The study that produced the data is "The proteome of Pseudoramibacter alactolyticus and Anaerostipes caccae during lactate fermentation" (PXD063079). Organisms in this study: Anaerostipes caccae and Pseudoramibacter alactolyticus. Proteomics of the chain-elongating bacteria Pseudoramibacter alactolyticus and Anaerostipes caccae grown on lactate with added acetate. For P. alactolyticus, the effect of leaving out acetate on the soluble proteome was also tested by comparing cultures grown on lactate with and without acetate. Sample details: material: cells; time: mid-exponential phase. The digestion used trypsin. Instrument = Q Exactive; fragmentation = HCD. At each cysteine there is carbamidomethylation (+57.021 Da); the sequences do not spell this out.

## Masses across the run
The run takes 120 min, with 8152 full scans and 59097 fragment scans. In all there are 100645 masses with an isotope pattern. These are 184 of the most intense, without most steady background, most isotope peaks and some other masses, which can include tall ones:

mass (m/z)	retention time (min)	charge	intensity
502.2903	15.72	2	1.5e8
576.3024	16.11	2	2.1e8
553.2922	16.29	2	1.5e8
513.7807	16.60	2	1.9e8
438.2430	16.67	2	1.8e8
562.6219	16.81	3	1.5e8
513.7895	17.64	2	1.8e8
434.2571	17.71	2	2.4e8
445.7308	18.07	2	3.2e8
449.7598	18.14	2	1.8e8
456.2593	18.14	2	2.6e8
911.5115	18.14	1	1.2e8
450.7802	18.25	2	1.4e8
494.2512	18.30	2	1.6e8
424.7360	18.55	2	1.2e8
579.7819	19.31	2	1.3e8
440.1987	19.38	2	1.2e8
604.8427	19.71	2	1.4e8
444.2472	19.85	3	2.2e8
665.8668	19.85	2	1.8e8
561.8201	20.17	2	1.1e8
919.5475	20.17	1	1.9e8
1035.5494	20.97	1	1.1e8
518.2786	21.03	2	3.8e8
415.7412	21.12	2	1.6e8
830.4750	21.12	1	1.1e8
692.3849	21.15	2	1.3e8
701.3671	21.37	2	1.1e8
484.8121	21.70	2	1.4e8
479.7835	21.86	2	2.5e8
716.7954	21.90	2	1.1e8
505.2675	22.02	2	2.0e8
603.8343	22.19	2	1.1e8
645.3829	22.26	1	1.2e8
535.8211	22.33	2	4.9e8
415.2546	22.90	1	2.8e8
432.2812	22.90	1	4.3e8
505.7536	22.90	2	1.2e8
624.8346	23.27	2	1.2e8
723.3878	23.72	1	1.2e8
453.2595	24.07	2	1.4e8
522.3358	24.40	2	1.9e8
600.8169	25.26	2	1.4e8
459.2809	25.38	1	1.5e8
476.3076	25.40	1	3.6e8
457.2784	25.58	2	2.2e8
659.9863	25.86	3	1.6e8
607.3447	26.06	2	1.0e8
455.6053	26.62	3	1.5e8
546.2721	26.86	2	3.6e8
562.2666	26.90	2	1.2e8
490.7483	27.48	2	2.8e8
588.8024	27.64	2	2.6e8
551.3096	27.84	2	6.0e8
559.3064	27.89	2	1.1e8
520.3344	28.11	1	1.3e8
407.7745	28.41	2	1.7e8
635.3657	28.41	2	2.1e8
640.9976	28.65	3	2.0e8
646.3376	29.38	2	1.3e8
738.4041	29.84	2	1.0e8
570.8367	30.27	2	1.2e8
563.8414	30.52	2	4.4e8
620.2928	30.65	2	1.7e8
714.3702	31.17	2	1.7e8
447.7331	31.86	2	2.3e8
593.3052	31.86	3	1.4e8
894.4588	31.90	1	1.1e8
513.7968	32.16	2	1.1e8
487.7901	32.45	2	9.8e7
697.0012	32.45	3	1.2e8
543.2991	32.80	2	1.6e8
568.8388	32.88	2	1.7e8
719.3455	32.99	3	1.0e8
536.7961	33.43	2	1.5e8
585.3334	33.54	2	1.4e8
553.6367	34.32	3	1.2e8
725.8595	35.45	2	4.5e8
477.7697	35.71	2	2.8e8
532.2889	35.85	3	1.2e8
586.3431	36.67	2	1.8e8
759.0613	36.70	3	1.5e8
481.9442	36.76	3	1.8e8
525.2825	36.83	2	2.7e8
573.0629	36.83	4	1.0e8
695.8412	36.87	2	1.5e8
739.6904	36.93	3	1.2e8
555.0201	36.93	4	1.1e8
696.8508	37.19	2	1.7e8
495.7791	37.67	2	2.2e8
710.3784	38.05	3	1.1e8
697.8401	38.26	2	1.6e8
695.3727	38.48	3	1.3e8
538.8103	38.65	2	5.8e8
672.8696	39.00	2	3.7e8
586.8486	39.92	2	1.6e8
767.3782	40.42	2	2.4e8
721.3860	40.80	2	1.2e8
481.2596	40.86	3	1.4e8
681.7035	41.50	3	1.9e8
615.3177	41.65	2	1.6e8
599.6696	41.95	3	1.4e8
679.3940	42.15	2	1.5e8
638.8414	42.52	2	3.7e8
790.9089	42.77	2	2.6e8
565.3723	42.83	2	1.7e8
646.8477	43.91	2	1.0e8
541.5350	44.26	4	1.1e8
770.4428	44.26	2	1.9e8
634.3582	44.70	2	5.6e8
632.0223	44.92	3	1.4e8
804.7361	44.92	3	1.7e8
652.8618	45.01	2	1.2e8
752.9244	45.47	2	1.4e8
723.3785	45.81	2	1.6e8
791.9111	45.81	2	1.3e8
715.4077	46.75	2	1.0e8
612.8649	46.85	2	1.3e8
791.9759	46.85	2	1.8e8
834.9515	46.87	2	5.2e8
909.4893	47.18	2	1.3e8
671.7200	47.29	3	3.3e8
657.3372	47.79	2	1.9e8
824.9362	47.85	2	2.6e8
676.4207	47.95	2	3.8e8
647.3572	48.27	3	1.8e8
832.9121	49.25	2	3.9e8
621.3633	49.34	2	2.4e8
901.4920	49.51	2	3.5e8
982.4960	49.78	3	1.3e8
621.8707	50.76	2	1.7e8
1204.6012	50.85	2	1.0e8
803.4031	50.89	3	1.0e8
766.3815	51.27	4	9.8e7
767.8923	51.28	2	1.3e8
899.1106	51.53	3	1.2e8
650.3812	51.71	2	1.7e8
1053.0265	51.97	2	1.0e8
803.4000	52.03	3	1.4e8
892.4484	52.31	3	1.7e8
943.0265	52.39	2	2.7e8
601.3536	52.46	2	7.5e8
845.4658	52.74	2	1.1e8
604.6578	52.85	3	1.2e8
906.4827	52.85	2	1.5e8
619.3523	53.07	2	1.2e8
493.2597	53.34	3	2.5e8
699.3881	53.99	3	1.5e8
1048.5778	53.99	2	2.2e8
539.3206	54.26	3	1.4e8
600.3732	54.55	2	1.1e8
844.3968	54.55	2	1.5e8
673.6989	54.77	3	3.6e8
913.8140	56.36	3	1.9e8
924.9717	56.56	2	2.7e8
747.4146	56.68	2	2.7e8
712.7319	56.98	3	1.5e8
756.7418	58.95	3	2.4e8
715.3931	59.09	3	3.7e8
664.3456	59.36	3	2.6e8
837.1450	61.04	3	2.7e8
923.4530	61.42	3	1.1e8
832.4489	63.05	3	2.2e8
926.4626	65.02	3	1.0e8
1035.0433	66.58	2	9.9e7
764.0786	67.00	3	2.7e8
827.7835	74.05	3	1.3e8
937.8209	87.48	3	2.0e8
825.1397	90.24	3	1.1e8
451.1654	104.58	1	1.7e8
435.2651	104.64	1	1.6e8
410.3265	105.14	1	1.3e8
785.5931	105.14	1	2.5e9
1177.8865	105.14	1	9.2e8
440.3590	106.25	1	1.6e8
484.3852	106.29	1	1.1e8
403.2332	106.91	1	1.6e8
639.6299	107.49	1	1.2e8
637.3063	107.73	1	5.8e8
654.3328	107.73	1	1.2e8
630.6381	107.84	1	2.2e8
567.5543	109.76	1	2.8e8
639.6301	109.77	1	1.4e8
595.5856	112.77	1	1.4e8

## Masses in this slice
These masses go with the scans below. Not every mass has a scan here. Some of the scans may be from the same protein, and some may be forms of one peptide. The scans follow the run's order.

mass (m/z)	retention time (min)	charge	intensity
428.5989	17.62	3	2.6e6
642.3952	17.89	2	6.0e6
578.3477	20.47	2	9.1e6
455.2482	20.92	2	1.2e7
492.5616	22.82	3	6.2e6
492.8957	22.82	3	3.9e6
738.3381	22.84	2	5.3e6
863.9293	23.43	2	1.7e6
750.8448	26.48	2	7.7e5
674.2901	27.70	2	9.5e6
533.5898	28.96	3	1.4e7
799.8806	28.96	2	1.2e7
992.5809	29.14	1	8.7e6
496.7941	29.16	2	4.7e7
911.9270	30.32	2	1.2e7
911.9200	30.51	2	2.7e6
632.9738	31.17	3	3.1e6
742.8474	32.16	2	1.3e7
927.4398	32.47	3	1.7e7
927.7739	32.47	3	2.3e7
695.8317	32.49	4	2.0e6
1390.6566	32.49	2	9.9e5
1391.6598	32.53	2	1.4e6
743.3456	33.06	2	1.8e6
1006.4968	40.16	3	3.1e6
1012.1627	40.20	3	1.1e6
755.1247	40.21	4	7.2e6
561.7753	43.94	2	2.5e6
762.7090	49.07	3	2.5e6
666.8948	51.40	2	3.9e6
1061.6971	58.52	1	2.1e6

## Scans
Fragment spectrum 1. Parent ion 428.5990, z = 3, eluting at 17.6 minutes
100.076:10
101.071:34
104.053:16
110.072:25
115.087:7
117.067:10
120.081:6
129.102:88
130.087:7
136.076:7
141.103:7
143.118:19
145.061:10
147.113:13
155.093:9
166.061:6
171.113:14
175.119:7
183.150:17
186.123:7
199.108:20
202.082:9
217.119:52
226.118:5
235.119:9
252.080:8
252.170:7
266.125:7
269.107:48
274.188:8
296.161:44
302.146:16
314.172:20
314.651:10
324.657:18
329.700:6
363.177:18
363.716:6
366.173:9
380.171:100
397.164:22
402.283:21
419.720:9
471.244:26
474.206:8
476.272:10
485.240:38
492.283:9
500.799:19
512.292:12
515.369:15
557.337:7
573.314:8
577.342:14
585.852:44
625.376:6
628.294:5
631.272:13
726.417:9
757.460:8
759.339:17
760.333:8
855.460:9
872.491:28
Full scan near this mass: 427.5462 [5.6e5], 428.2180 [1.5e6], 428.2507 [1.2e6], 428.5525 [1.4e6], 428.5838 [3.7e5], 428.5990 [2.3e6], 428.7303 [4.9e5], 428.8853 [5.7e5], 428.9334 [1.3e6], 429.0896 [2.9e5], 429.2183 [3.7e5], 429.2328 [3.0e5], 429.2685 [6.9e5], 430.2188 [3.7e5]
Annotation: y1 147.113; y3 402.283; y4 515.369; y7 872.491; y8^2 500.799; y9^2 557.337; y10^2 585.852; b2 171.113; y1-H2O 129.102; y1-NH3 130.087; y7-NH3 855.460; y8-NH3^2 492.283; y10-NH3^2 577.342; a2 143.118; Imm-Q 101.071
Match: LGLKDNQIVRK
Probability correct: 99%

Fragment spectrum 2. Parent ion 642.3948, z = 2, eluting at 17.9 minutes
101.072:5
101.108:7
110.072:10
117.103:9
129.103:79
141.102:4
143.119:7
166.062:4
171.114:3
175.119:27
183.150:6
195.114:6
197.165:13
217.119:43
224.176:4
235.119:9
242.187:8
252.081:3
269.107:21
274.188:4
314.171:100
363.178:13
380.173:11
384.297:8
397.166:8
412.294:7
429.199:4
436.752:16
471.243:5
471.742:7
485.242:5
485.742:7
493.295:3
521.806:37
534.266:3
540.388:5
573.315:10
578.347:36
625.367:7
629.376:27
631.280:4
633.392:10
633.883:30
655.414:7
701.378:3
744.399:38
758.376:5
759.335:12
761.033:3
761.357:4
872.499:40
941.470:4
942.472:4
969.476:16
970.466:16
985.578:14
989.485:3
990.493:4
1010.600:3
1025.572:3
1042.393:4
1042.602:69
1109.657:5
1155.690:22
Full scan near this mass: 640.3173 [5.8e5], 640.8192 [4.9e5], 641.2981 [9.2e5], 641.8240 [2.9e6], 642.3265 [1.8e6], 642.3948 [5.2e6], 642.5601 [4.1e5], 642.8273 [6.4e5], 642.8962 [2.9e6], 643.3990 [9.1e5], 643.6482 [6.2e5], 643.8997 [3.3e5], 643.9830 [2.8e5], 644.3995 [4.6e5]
Annotation: y1 175.119; y2 274.188; y5 629.376; y6 744.399; y7 872.499; y7^2 436.752; y8 985.578; y8^2 493.295; y9 1042.602; y9^2 521.806; y10 1155.690; y10^2 578.347; b2 242.187; b4 412.294; b5 540.388; b6 655.414; b9 1010.600; y9-NH3 1025.572; b2-H2O 224.176; a1 101.108; a4 384.297; p-H2O^2 633.392; p-NH3^2 633.883; internal-LG-CO 143.119; internal-LG 171.114; Imm-Q 101.072
Match: KLGLKDNQIVR
Probability correct: 99%

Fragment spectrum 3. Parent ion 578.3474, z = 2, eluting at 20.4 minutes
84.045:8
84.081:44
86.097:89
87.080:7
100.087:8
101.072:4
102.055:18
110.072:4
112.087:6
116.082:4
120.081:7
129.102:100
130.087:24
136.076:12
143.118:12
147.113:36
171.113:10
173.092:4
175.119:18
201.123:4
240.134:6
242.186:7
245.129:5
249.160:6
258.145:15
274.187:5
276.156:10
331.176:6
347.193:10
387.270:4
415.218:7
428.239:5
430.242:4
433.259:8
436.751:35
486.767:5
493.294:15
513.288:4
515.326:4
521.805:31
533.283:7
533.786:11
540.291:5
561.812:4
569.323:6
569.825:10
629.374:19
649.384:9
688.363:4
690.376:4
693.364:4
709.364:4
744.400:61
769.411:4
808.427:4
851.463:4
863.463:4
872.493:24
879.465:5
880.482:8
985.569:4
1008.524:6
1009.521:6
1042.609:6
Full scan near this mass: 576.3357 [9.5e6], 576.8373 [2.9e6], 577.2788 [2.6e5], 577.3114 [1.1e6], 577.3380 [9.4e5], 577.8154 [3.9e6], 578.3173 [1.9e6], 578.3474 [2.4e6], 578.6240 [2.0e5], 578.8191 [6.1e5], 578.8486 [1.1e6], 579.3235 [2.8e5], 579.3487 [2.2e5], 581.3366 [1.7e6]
Compared with scan 2, this peptide measures about 128.09 Da lighter. Recurring here: that scan's y5, y6, y7, y7^2, y8, y8^2, y9 and y9^2.
Annotation: y1 175.119; y2 274.187; y3 387.270; y4 515.326; y5 629.374; y6 744.400; y7 872.493; y7^2 436.751; y8 985.569; y8^2 493.294; y9 1042.609; y9^2 521.805; b2 171.113; y7-NH3^2 428.239; y9-NH3^2 513.288; a2 143.118; internal-LK 242.186; Imm-Q-NH3 84.045; Imm-K-NH3 84.081; Imm-L/I 86.097; Imm-Q 101.072; Imm-R-NH3 112.087
Match: LGLKDNQIVR
Probability correct: 99%

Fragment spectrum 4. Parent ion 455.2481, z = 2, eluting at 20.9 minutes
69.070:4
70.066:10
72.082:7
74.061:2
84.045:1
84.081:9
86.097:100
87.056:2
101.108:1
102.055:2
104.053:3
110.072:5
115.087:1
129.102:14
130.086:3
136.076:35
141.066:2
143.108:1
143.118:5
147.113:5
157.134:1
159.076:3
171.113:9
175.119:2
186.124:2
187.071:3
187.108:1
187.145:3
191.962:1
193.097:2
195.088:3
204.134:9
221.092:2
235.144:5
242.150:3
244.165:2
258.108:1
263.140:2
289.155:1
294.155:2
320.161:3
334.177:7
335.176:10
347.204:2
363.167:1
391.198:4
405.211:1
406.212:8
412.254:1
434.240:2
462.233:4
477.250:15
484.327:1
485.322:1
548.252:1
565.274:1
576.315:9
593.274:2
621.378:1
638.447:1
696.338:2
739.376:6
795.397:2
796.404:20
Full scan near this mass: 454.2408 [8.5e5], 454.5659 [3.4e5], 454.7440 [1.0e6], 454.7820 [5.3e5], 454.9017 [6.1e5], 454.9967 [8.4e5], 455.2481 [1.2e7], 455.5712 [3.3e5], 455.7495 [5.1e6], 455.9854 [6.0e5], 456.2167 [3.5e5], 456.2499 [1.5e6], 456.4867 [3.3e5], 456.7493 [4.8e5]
Annotation: y1 147.113; y2 204.134; y3 335.176; y4 406.212; y5 477.250; y6 576.315; y7 739.376; y8 796.404; b2 171.113; b3 334.177; y1-H2O 129.102; y1-NH3 130.086; y2-H2O 186.124; y2-NH3 187.108; a2 143.118; internal-GY-CO 193.097; internal-GY 221.092; internal-YV-CO 235.144; internal-VAA 242.150; internal-YV 263.140; internal-GYV 320.161; internal-GYVA 391.198; internal-YVAA 405.211; Imm-V 72.082; Imm-K-NH3 84.081; Imm-L/I 86.097; Imm-K 101.108; Imm-M 104.053; Imm-Y 136.076
Match: IGYVAAMGK
Probability correct: 99%

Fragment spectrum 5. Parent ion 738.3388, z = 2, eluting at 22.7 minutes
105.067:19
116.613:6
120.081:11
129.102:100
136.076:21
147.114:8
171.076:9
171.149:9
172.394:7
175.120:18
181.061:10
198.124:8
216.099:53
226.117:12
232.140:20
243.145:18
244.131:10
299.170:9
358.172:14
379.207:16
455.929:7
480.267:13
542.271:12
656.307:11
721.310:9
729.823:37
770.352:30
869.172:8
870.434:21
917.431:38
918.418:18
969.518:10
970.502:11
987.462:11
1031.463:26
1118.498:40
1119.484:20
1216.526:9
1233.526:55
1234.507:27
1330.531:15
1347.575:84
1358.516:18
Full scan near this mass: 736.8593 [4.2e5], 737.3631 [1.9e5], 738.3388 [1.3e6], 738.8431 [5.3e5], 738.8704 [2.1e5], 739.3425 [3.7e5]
Annotation: y1 175.120; y2 232.140; y3 379.207; y4 542.271; y5 656.307; y6 770.352; y7 917.431; y8 1031.463; y9 1118.498; y10 1233.526; y11 1347.575; b2 243.145; b3 358.172; y11-NH3 1330.531; b2-NH3 226.117; p-NH3^2 729.823; Imm-F 120.081; Imm-Y 136.076
Match: KNDSNFNNYFGR
Probability correct: 99%

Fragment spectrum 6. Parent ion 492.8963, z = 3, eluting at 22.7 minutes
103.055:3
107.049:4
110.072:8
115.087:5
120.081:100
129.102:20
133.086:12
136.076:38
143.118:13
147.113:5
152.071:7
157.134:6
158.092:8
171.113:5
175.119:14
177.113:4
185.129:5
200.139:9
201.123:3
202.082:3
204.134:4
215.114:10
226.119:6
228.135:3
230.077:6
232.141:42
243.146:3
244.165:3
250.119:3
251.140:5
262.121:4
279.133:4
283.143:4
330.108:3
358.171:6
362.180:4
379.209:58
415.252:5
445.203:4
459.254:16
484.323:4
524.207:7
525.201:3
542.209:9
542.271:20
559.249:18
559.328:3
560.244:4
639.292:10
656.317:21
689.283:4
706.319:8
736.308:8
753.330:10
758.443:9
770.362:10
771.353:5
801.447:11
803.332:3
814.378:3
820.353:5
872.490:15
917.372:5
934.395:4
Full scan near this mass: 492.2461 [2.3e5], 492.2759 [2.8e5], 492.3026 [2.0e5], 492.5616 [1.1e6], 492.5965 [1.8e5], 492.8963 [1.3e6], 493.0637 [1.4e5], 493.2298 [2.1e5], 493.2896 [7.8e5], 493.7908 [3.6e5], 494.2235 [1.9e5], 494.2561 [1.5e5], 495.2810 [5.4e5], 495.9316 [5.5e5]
Annotation: y1 175.119; y2 232.141; y3 379.209; y4 542.271; y5 656.317; y6 770.362; b2 243.146; b3 358.171; b4 445.203; b5 559.249; b6 706.319; b7 820.353; b8 934.395; y1-NH3 158.092; y2-NH3 215.114; y3-NH3 362.180; y5-NH3 639.292; y6-NH3 753.330; b2-NH3 226.119; b6-NH3 689.283; b7-NH3 803.332; b8-NH3 917.372; internal-SN 202.082; internal-ND 230.077; internal-NF 262.121; Imm-F 120.081; Imm-Y 136.076
Match: KNDSNFNNYFGR as its M+1 isotope
Probability correct: 99%

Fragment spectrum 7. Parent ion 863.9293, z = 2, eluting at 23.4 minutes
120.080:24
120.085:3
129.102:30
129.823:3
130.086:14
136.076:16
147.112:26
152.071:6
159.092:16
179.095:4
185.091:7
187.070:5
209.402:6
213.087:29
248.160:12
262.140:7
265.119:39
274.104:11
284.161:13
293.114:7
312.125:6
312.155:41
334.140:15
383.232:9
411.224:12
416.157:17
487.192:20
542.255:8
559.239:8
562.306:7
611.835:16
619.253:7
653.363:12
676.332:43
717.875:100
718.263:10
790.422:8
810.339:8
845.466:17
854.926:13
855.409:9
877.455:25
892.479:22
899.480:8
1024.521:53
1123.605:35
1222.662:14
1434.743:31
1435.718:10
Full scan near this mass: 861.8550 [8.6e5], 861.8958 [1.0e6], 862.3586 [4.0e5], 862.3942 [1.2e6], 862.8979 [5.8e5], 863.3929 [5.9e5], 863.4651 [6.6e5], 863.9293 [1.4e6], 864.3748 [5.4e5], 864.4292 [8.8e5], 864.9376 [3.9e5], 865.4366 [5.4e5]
Annotation: y1 147.112; y6 653.363; y7 790.422; y8 877.455; y9 1024.521; y11 1222.662; y11^2 611.835; y13 1434.743; y13^2 717.875; b2 293.114; y1-H2O 129.102; y1-NH3 130.086; a2 265.119; p-H2O^2 854.926; p-NH3^2 855.409; internal-PD-CO 185.091; internal-PD 213.087; internal-PDV 312.155; internal-PDVV 411.224; Imm-F 120.080; Imm-Y 136.076
Match: EYPDVVFSHGTGYKK
Probability correct: 99%

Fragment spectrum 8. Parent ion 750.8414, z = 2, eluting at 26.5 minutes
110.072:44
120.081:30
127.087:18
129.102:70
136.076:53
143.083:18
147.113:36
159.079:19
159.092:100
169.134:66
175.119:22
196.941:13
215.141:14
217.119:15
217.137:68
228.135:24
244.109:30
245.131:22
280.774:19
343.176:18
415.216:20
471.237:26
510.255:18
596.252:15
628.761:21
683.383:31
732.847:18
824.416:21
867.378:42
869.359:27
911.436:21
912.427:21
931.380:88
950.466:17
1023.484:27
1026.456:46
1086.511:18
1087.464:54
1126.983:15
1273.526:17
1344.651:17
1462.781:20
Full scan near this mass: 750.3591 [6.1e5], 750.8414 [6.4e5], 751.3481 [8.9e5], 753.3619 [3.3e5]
Annotation: y1 147.113; y8 931.380; y10 1087.464; y11 1273.526; b3 228.135; b5 471.237; y1-H2O 129.102; y11-NH3^2 628.761; internal-GVW 343.176; Imm-Y 136.076; Imm-W 159.092
Match: AGVWGVGYNSDM(+15.99)TK
Probability correct: 90%

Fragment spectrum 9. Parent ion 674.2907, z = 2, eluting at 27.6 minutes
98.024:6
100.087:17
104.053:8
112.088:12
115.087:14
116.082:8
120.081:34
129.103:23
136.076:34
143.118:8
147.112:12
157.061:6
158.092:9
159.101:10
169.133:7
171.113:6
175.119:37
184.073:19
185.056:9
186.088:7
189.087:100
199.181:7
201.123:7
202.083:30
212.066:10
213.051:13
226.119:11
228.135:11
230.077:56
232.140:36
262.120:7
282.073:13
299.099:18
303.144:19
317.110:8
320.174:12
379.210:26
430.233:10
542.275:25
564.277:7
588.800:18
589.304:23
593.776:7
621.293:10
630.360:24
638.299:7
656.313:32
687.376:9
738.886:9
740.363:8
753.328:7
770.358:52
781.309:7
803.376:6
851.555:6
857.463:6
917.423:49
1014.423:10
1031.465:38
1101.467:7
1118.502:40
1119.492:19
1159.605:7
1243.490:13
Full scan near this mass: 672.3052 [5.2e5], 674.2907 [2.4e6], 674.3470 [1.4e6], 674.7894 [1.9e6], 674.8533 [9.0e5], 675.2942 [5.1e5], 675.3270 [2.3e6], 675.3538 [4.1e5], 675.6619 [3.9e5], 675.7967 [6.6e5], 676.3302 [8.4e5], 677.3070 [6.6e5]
Relative to scan 5, the neutral mass is about 128.10 Da lighter. The peaks in common include that scan's y2, y3, y4, y5, y6, y7, y8 and y9. Moved by the same mass: scan 5's b3 to 230.077 (b2 here).
Annotation: y1 175.119; y2 232.140; y3 379.210; y4 542.275; y5 656.313; y6 770.358; y7 917.423; y8 1031.465; y9 1118.502; b2 230.077; b3 317.110; y1-NH3 158.092; y6-NH3 753.328; y9-NH3 1101.467; b2-H2O 212.066; b2-NH3 213.051; b3-H2O 299.099; a2 202.083; internal-NF 262.120; Imm-R-NH3 112.088; Imm-F 120.081; Imm-Y 136.076
Match: NDSNFNNYFGR
Probability correct: 99%

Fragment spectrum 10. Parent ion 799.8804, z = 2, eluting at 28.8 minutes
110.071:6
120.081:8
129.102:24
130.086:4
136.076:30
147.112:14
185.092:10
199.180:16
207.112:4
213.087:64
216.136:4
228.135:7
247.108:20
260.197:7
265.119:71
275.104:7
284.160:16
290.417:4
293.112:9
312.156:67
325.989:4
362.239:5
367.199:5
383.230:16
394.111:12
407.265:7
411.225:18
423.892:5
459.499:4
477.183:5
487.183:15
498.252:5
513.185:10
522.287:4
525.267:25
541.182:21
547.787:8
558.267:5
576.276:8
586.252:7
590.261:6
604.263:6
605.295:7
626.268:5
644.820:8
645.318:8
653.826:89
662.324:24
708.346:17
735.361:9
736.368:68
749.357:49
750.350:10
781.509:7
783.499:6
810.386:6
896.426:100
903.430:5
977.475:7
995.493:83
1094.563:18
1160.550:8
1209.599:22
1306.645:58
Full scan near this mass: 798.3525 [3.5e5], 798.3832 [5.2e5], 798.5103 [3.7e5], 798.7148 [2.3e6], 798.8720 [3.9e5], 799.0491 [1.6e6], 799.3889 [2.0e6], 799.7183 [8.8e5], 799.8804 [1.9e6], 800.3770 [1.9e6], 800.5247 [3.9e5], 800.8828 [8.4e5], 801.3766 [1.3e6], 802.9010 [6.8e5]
Against scan 7, this peptide measures about 128.10 Da lighter. The peaks in common include that scan's b2 and y1. Moved by the same mass: that scan's y6 to 525.267 (y5 here), y7 to 662.324 (y6 here), y8 to 749.357 (y7 here), y9 to 896.426 (y8 here), y11 to 1094.563 (y10 here).
Annotation: y1 147.112; y3 367.199; y5 525.267; y6 662.324; y7 749.357; y8 896.426; y9 995.493; y9^2 498.252; y10 1094.563; y10^2 547.787; y11 1209.599; y11^2 605.295; y12 1306.645; y12^2 653.826; y13^2 735.361; b2 293.112; b5 604.263; y1-H2O 129.102; y1-NH3 130.086; y9-H2O 977.475; y12-H2O^2 644.820; y12-NH3^2 645.318; b2-H2O 275.104; b4-H2O 487.183; b5-H2O 586.252; a2 265.119; internal-PD-CO 185.092; internal-PD 213.087; internal-PDV 312.156; internal-PDVV 411.225; Imm-H 110.071; Imm-F 120.081; Imm-Y 136.076
Match: EYPDVVFSHGTGYK
Probability correct: 99%

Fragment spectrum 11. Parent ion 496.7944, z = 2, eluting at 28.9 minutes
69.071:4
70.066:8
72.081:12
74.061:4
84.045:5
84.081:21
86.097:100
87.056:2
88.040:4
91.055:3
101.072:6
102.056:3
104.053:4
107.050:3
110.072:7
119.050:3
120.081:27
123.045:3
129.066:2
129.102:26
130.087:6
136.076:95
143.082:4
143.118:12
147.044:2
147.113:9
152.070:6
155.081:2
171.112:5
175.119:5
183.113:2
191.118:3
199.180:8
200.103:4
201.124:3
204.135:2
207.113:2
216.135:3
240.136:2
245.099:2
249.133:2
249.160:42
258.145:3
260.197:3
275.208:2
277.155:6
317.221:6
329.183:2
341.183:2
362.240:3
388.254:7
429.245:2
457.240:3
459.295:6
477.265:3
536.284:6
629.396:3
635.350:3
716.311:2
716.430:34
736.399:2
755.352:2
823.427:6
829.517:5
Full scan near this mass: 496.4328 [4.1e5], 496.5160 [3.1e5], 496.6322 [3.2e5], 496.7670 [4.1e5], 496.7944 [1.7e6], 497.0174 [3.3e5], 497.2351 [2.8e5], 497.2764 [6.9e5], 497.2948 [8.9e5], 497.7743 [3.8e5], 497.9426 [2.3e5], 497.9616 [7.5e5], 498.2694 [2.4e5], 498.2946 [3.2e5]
Annotation: y1 147.113; y2 260.197; y3 317.221; y4 388.254; y5 459.295; y7 629.396; y8 716.430; y9 829.517; b2 277.155; y1-H2O 129.102; y1-NH3 130.087; a2 249.160; internal-AG-CO 101.072; internal-AG 129.066; internal-AA 143.082; internal-LS-H2O 183.113; internal-AAG 200.103; internal-LS 201.124; internal-SGIA 329.183; Imm-K-NH3 84.081; Imm-L/I 86.097; Imm-Y 136.076
Match: YLSGIAAGLK
Probability correct: 99%
Probably co-isolated: GISTVVFDR, charge 2, m/z 497.27; its peaks: b2 171.112; y1 175.119; b3 258.145; y4 536.284; y5 635.350; y6 736.399; y7 823.427

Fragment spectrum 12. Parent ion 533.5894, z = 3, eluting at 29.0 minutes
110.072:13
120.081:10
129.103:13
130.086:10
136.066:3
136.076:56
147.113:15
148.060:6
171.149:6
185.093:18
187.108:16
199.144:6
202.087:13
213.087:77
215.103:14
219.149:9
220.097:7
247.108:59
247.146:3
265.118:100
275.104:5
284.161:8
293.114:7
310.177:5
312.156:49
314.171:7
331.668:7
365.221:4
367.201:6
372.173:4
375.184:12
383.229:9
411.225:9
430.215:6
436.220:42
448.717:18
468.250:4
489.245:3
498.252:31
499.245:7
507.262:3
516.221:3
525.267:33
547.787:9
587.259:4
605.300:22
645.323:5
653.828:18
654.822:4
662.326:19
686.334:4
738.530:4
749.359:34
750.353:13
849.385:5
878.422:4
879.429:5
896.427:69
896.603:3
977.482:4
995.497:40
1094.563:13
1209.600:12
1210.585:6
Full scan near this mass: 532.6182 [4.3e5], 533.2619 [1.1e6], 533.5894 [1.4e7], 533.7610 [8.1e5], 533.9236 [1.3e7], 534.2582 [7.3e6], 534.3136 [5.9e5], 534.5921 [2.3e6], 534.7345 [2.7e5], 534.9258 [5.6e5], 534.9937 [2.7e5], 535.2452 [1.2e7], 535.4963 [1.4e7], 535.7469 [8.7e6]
Same neutral mass as scan 10, in a different charge state and at about the same time. The peaks in common include scan 10's y8, y9, y9^2, y10, y10^2, y11, y11^2 and y12^2.
Annotation: y1 147.113; y2 310.177; y3 367.201; y4 468.250; y5 525.267; y6 662.326; y6^2 331.668; y7 749.359; y7^2 375.184; y8 896.427; y8^2 448.717; y9 995.497; y9^2 498.252; y10 1094.563; y10^2 547.787; y11 1209.600; y11^2 605.300; y12^2 653.828; y12^3 436.220; b2 293.114; y1-H2O 129.103; y1-NH3 130.086; y5-H2O 507.262; y8-H2O 878.422; y9-H2O 977.482; y9-H2O^2 489.245; b2-H2O 275.104; a2 265.118; internal-VV-CO 171.149; internal-PD-CO 185.093; internal-DV-CO 187.108; internal-VV 199.144; internal-PD 213.087; internal-DV 215.103; internal-VF-CO 219.149; internal-VF 247.146; internal-PDV 312.156; internal-DVV 314.171; internal-PDVV 411.225; internal-PDVVFS 645.323; Imm-H 110.072; Imm-F 120.081; Imm-Y 136.076
Match: EYPDVVFSHGTGYK
Probability correct: 99%

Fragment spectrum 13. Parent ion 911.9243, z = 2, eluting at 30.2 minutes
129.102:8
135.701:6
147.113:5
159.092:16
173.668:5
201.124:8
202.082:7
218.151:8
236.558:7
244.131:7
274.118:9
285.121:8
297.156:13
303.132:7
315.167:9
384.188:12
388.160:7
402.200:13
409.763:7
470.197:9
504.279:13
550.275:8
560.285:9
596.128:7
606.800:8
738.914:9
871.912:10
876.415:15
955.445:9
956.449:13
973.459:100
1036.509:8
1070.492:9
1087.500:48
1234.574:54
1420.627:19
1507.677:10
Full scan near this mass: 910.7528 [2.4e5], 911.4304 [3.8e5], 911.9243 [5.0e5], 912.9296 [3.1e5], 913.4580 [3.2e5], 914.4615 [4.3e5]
Annotation: y1 147.113; y2 218.151; y5 504.279; y8 876.415; y9 973.459; y10 1087.500; y11 1234.574; y13 1507.677; b2 201.124; b3 315.167; b4 402.200; y1-H2O 129.102; y9-H2O 955.445; b3-H2O 297.156; b4-H2O 384.188; internal-NS 202.082; internal-SW 274.118; internal-TNS-H2O 285.121; internal-TNS 303.132; internal-NSW 388.160; Imm-W 159.092; y9-H2O 13C 956.449
Match: VTNSWFNPNEETNAAK as its M+1 isotope
Probability correct: 99%

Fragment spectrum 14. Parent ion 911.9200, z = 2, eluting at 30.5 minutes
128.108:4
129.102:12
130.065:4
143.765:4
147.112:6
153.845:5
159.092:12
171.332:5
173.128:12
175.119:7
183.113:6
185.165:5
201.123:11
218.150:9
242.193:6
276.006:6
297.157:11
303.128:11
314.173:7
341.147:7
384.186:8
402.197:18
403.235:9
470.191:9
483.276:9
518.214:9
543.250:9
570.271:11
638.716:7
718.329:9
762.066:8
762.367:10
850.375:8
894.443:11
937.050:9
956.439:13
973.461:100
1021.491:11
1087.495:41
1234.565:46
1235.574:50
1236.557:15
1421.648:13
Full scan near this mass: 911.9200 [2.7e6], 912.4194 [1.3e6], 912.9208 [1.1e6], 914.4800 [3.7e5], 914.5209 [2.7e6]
Annotation: y1 147.112; y2 218.150; y4 403.235; y7 762.367; y9 973.461; y11 1235.574; y12 1421.648; b2 201.123; b4 402.197; b7 850.375; y1-H2O 129.102; y9-NH3 956.439; b2-H2O 183.113; b3-H2O 297.157; b4-H2O 384.186; b5-H2O 570.271; b6-NH3 718.329; a2 173.128; internal-PNE 341.147; internal-PNEE 470.191; Imm-W 159.092
Match: VTNSWFN(+0.98)PNEETNAAK
Probability correct: 40%

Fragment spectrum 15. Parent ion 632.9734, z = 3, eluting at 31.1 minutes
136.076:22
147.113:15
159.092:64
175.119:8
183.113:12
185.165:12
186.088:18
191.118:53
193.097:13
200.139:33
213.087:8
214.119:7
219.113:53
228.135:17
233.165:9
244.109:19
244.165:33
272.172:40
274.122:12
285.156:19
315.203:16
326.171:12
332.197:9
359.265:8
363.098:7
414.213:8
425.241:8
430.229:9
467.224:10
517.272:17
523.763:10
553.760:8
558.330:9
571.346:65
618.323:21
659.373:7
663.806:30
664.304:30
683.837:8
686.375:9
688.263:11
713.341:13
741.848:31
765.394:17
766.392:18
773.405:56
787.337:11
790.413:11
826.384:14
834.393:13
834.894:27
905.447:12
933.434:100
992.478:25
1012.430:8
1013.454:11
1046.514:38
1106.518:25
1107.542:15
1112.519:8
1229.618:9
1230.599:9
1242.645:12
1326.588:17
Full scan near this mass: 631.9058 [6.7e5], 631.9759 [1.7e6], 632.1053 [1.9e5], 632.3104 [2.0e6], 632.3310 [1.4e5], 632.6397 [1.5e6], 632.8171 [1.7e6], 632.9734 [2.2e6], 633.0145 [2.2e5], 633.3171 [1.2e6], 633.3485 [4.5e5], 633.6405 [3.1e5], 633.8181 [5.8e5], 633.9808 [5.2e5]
Annotation: y1 147.113; y2 244.165; y3 315.203; y4 430.229; y5 558.330; y6 659.373; y7 790.413; y8 905.447; y9 992.478; y10 1106.518; y10^2 553.760; y12 1326.588; y12^2 663.806; y13^2 713.341; y14^2 741.848; y15^2 834.894; b3 228.135; b4 414.213; y15-NH3^2 826.384; a3 200.139; internal-GVG 214.119; Imm-Y 136.076; Imm-W 159.092; y12^2 13C 664.304
Match: AGVWGVGYNSDMTKDAPK as its M+1 isotope
Probability correct: 99%

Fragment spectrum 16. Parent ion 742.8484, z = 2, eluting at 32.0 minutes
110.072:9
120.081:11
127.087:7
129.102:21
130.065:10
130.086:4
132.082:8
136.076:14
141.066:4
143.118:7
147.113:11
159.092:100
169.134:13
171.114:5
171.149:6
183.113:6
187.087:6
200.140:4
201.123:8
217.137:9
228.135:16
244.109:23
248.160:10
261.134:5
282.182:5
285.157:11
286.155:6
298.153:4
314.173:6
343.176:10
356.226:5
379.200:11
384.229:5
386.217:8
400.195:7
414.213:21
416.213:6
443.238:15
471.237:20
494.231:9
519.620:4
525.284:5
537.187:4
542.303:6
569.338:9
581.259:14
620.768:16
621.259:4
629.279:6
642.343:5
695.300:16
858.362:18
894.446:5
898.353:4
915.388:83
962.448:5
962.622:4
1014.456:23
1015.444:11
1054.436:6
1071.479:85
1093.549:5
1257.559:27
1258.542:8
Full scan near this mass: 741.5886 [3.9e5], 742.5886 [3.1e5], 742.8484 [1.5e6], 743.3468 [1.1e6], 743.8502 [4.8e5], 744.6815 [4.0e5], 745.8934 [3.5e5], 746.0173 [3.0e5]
Against scan 8, the neutral mass is about 15.99 Da lighter. Recurring here: scan 8's b3, b5 and y1. Moved by the same mass: scan 8's y8 to 915.388, y10 to 1071.479, y11 to 1257.559.
Annotation: y1 147.113; y2 248.160; y3 379.200; y4 494.231; y5 581.259; y6 695.300; y7 858.362; y8 915.388; y9 1014.456; y10 1071.479; y11 1257.559; y11^2 629.279; b3 228.135; b4 414.213; b5 471.237; y1-H2O 129.102; y1-NH3 130.086; y8-NH3 898.353; y10-NH3 1054.436; y11-NH3^2 620.768; a3 200.140; a4 386.217; a5 443.238; internal-WG 244.109; internal-VW 286.155; internal-GVW 343.176; internal-GVWG 400.195; Imm-Y 136.076; Imm-W 159.092
Match: AGVWGVGYNSDMTK
Probability correct: 99%

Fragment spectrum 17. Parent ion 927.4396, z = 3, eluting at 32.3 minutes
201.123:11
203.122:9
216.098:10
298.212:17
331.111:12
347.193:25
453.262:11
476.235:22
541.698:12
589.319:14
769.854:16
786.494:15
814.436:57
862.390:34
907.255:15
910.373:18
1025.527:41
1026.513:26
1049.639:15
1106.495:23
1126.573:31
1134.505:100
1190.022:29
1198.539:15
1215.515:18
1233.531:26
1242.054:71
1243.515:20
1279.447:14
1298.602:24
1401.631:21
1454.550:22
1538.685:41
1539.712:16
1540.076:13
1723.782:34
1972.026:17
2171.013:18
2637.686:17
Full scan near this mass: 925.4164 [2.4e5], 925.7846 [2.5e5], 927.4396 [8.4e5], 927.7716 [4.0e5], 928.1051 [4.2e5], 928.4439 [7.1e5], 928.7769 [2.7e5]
Annotation: y3 347.193; y4 476.235; y5 589.319; y7 814.436; y9 1025.527; y10 1126.573; y12 1401.631; y13 1538.685; y13^2 769.854; y15 1723.782; y15^2 862.390; y20^2 1134.505; y21^2 1198.539; y22^2 1242.054; y23^2 1298.602; b3 298.212; b14 1539.712; y21-NH3^2 1190.022; y22-NH3^2 1233.531; internal-IS 201.123; internal-SQ 216.098
Match: ALISQGCDVIGQHCDTPNPQLEAEK
Probability correct: 99%

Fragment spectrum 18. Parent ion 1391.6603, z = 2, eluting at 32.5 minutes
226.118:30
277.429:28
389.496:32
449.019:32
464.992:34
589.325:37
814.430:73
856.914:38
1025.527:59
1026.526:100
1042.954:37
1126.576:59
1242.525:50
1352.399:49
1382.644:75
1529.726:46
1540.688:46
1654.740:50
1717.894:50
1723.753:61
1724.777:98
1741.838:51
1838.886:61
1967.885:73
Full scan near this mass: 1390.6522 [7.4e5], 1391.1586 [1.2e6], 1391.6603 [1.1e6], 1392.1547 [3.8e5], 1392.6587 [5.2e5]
Annotation: y5 589.325; y7 814.430; y9 1025.527; y10 1126.576; y15 1723.753; b15 1654.740; y9 13C 1026.526
Match: ALISQGCDVIGQHCDTPNPQLEAEK as its M+2 isotope
Probability correct: 60%

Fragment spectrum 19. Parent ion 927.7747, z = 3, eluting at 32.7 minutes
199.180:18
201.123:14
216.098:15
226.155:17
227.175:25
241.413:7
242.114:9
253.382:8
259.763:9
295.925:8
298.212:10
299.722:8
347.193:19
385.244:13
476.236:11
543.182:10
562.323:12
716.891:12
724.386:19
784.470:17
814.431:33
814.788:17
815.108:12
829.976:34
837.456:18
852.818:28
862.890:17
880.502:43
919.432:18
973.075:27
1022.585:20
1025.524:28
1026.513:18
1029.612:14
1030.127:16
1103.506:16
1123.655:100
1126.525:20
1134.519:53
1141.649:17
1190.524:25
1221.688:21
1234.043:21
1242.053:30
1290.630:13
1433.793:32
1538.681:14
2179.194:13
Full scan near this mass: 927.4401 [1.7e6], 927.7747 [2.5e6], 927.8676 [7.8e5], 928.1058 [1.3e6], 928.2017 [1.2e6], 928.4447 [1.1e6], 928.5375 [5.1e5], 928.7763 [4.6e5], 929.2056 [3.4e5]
Annotation: y3 347.193; y4 476.236; y7 814.431; y9 1025.524; y13 1538.681; y20^2 1134.519; y22^2 1242.053; b3 298.212; b4 385.244
Match: ALISQGCDVIGQHCDTPNPQLEAEK as its M+1 isotope
Probability correct: 90%

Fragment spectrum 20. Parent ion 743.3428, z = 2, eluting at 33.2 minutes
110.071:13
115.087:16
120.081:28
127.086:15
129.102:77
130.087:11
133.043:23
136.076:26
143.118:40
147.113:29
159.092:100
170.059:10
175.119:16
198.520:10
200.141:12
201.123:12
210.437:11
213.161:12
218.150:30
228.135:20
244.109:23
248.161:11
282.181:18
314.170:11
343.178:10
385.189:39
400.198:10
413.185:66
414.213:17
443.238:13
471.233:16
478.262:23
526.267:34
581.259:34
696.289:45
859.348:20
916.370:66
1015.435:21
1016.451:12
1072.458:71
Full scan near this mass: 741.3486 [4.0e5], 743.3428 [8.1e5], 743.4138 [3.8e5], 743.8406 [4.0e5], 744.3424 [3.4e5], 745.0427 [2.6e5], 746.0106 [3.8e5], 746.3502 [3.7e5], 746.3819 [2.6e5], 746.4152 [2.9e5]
Compared with scan 16, the neutral mass is about 0.99 Da heavier. The peaks in common include that scan's b3, b4, b5, y1, y2 and y5. Moved by the same mass: that scan's y6 to 696.289, y7 to 859.348, y8 to 916.370, y9 to 1015.435, y10 to 1072.458.
Annotation: y1 147.113; y2 248.161; y5 581.259; y6 696.289; y7 859.348; y8 916.370; y9 1015.435; y10 1072.458; b3 228.135; b4 414.213; b5 471.233; y1-H2O 129.102; y1-NH3 130.087; a3 200.141; a5 443.238; internal-WG 244.109; internal-GVW 343.178; internal-GVWG 400.198; Imm-Y 136.076; Imm-W 159.092
Match: AGVWGVGYN(+0.98)SDMTK
Probability correct: 99%

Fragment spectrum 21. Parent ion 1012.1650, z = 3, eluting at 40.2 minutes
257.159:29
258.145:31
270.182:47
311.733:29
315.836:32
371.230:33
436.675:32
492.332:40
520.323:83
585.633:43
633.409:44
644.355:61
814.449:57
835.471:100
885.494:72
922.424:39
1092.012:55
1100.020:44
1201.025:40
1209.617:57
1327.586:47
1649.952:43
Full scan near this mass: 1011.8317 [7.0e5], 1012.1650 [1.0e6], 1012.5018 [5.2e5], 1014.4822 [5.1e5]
Annotation: y20^2 1100.020; y22^2 1201.025; b3 270.182; b5 520.323; b6 633.409; b8 835.471; y2-H2O 257.159; y2-NH3 258.145; a5 492.332
Match: IGVIHISDPSEGSGYTYTHDQGIIAM(+15.99)QK as its M+1 isotope
Probability correct: 45%
Other possibilities: IGVIHISDPSEGSGYTYTH(+15.99)DQGIIAMQK as its M+1 isotope (prob. 10%); IGVIHISDP(+15.99)SEGSGYTYTHDQGIIAMQK as its M+1 isotope (prob. 5%)

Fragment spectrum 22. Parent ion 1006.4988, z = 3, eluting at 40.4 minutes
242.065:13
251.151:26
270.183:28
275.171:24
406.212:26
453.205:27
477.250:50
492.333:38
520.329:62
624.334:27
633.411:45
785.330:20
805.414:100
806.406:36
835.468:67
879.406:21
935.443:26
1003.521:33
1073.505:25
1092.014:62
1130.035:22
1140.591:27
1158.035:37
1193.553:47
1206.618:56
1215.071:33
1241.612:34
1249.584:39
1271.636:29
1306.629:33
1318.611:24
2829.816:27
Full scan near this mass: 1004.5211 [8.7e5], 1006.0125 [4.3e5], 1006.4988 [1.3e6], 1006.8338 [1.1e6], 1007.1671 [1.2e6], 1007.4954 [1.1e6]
Annotation: y2 275.171; y3 406.212; y4 477.250; y9 1003.521; y10 1140.591; y11 1241.612; y17^2 935.443; y20^2 1092.014; y23^2 1249.584; b3 270.183; b5 520.329; b6 633.411; b8 835.468; b22^2 1158.035; b25^2 1306.629; a5 492.333; internal-IH 251.151
Match: IGVIHISDPSEGSGYTYTHDQGIIAMQK
Probability correct: 90%

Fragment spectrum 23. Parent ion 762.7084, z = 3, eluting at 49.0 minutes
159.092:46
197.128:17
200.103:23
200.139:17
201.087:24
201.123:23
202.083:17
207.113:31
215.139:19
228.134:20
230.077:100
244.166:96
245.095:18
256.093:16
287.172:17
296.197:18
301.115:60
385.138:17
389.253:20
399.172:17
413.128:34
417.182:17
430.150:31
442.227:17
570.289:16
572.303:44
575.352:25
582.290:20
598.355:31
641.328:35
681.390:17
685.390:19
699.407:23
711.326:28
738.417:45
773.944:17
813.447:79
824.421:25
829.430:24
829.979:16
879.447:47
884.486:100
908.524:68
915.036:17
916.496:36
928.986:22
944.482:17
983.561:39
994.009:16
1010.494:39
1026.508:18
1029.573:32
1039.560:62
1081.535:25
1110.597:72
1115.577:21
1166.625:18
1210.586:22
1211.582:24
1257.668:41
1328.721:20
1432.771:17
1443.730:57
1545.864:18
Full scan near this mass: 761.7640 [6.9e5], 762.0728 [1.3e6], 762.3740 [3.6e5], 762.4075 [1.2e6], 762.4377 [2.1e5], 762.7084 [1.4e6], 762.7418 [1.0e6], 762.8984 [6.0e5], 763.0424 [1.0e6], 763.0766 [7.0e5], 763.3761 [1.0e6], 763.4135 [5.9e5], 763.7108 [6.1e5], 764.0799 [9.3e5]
Annotation: y3 389.253; y5 575.352; y6 738.417; y8 908.524; y9 1039.560; y10 1110.597; y11 1257.668; y12 1328.721; y13 1443.730; y17^2 879.447; y18^2 928.986; b2 230.077; b3 301.115; b4-NH3 413.128; a2 202.083
Match: DNAEVTGGVDAFAMGIYSVNKK
Probability correct: 99%

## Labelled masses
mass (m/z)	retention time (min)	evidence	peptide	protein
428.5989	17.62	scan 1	LGLKDNQIVRK	Basic membrane protein (B0MA26)
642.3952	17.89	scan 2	KLGLKDNQIVR	Basic membrane protein (B0MA26)
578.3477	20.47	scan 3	LGLKDNQIVR	Basic membrane protein (B0MA26)
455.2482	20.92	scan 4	IGYVAAMGK	Basic membrane protein (B0MA26)
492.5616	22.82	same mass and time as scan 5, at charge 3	KNDSNFNNYFGR	Basic membrane protein (B0MA26)
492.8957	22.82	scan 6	KNDSNFNNYFGR as its M+1 isotope	Basic membrane protein (B0MA26)
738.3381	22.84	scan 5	KNDSNFNNYFGR	Basic membrane protein (B0MA26)
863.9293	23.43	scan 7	EYPDVVFSHGTGYKK	Basic membrane protein (B0MA26)
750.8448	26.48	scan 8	AGVWGVGYNSDM(+15.99)TK	Basic membrane protein (B0MA26)
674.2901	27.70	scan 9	NDSNFNNYFGR	Basic membrane protein (B0MA26)
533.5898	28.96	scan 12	EYPDVVFSHGTGYK	Basic membrane protein (B0MA26)
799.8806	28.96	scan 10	EYPDVVFSHGTGYK	Basic membrane protein (B0MA26)
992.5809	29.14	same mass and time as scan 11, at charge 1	YLSGIAAGLK	Basic membrane protein (B0MA26)
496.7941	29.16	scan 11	YLSGIAAGLK	Basic membrane protein (B0MA26)
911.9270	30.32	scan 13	VTNSWFNPNEETNAAK as its M+1 isotope	Basic membrane protein (B0MA26)
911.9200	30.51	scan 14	VTNSWFN(+0.98)PNEETNAAK (only a guess)	Basic membrane protein (B0MA26), if the peptide is right
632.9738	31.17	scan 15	AGVWGVGYNSDMTKDAPK as its M+1 isotope	Basic membrane protein (B0MA26)
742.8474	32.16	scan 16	AGVWGVGYNSDMTK	Basic membrane protein (B0MA26)
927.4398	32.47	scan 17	ALISQGCDVIGQHCDTPNPQLEAEK	Basic membrane protein (B0MA26)
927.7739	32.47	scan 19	ALISQGCDVIGQHCDTPNPQLEAEK as its M+1 isotope	Basic membrane protein (B0MA26)
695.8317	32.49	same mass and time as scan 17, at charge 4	ALISQGCDVIGQHCDTPNPQLEAEK	Basic membrane protein (B0MA26)
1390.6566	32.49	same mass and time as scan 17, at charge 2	ALISQGCDVIGQHCDTPNPQLEAEK	Basic membrane protein (B0MA26)
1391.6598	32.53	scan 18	ALISQGCDVIGQHCDTPNPQLEAEK as its M+2 isotope (uncertain)	Basic membrane protein (B0MA26), if the peptide is right
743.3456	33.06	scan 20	AGVWGVGYN(+0.98)SDMTK	Basic membrane protein (B0MA26)
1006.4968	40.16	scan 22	IGVIHISDPSEGSGYTYTHDQGIIAMQK	Basic membrane protein (B0MA26)
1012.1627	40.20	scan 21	IGVIHISDPSEGSGYTYTHDQGIIAM(+15.99)QK as its M+1 isotope (only a guess)	Basic membrane protein (B0MA26), if the peptide is right
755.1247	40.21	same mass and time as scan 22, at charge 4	IGVIHISDPSEGSGYTYTHDQGIIAMQK	Basic membrane protein (B0MA26)
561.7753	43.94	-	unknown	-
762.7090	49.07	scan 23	DNAEVTGGVDAFAMGIYSVNKK	Basic membrane protein (B0MA26)
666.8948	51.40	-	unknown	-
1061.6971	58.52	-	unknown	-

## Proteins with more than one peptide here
- Scans 1, 2, 3, 4, 5, 6, 7, 8, 9, 10, 11, 12, 13, 15, 16, 17, 19, 20, 22 and 23: 15 peptides of Basic membrane protein (ANACAC_00400, B0MA26, Anaerostipes caccae). These scans cover residues 86-125, 168-193, 199-208, 214-244 and 251-309 of its 420 residues. Scans 14, 18 and 21 may belong here too.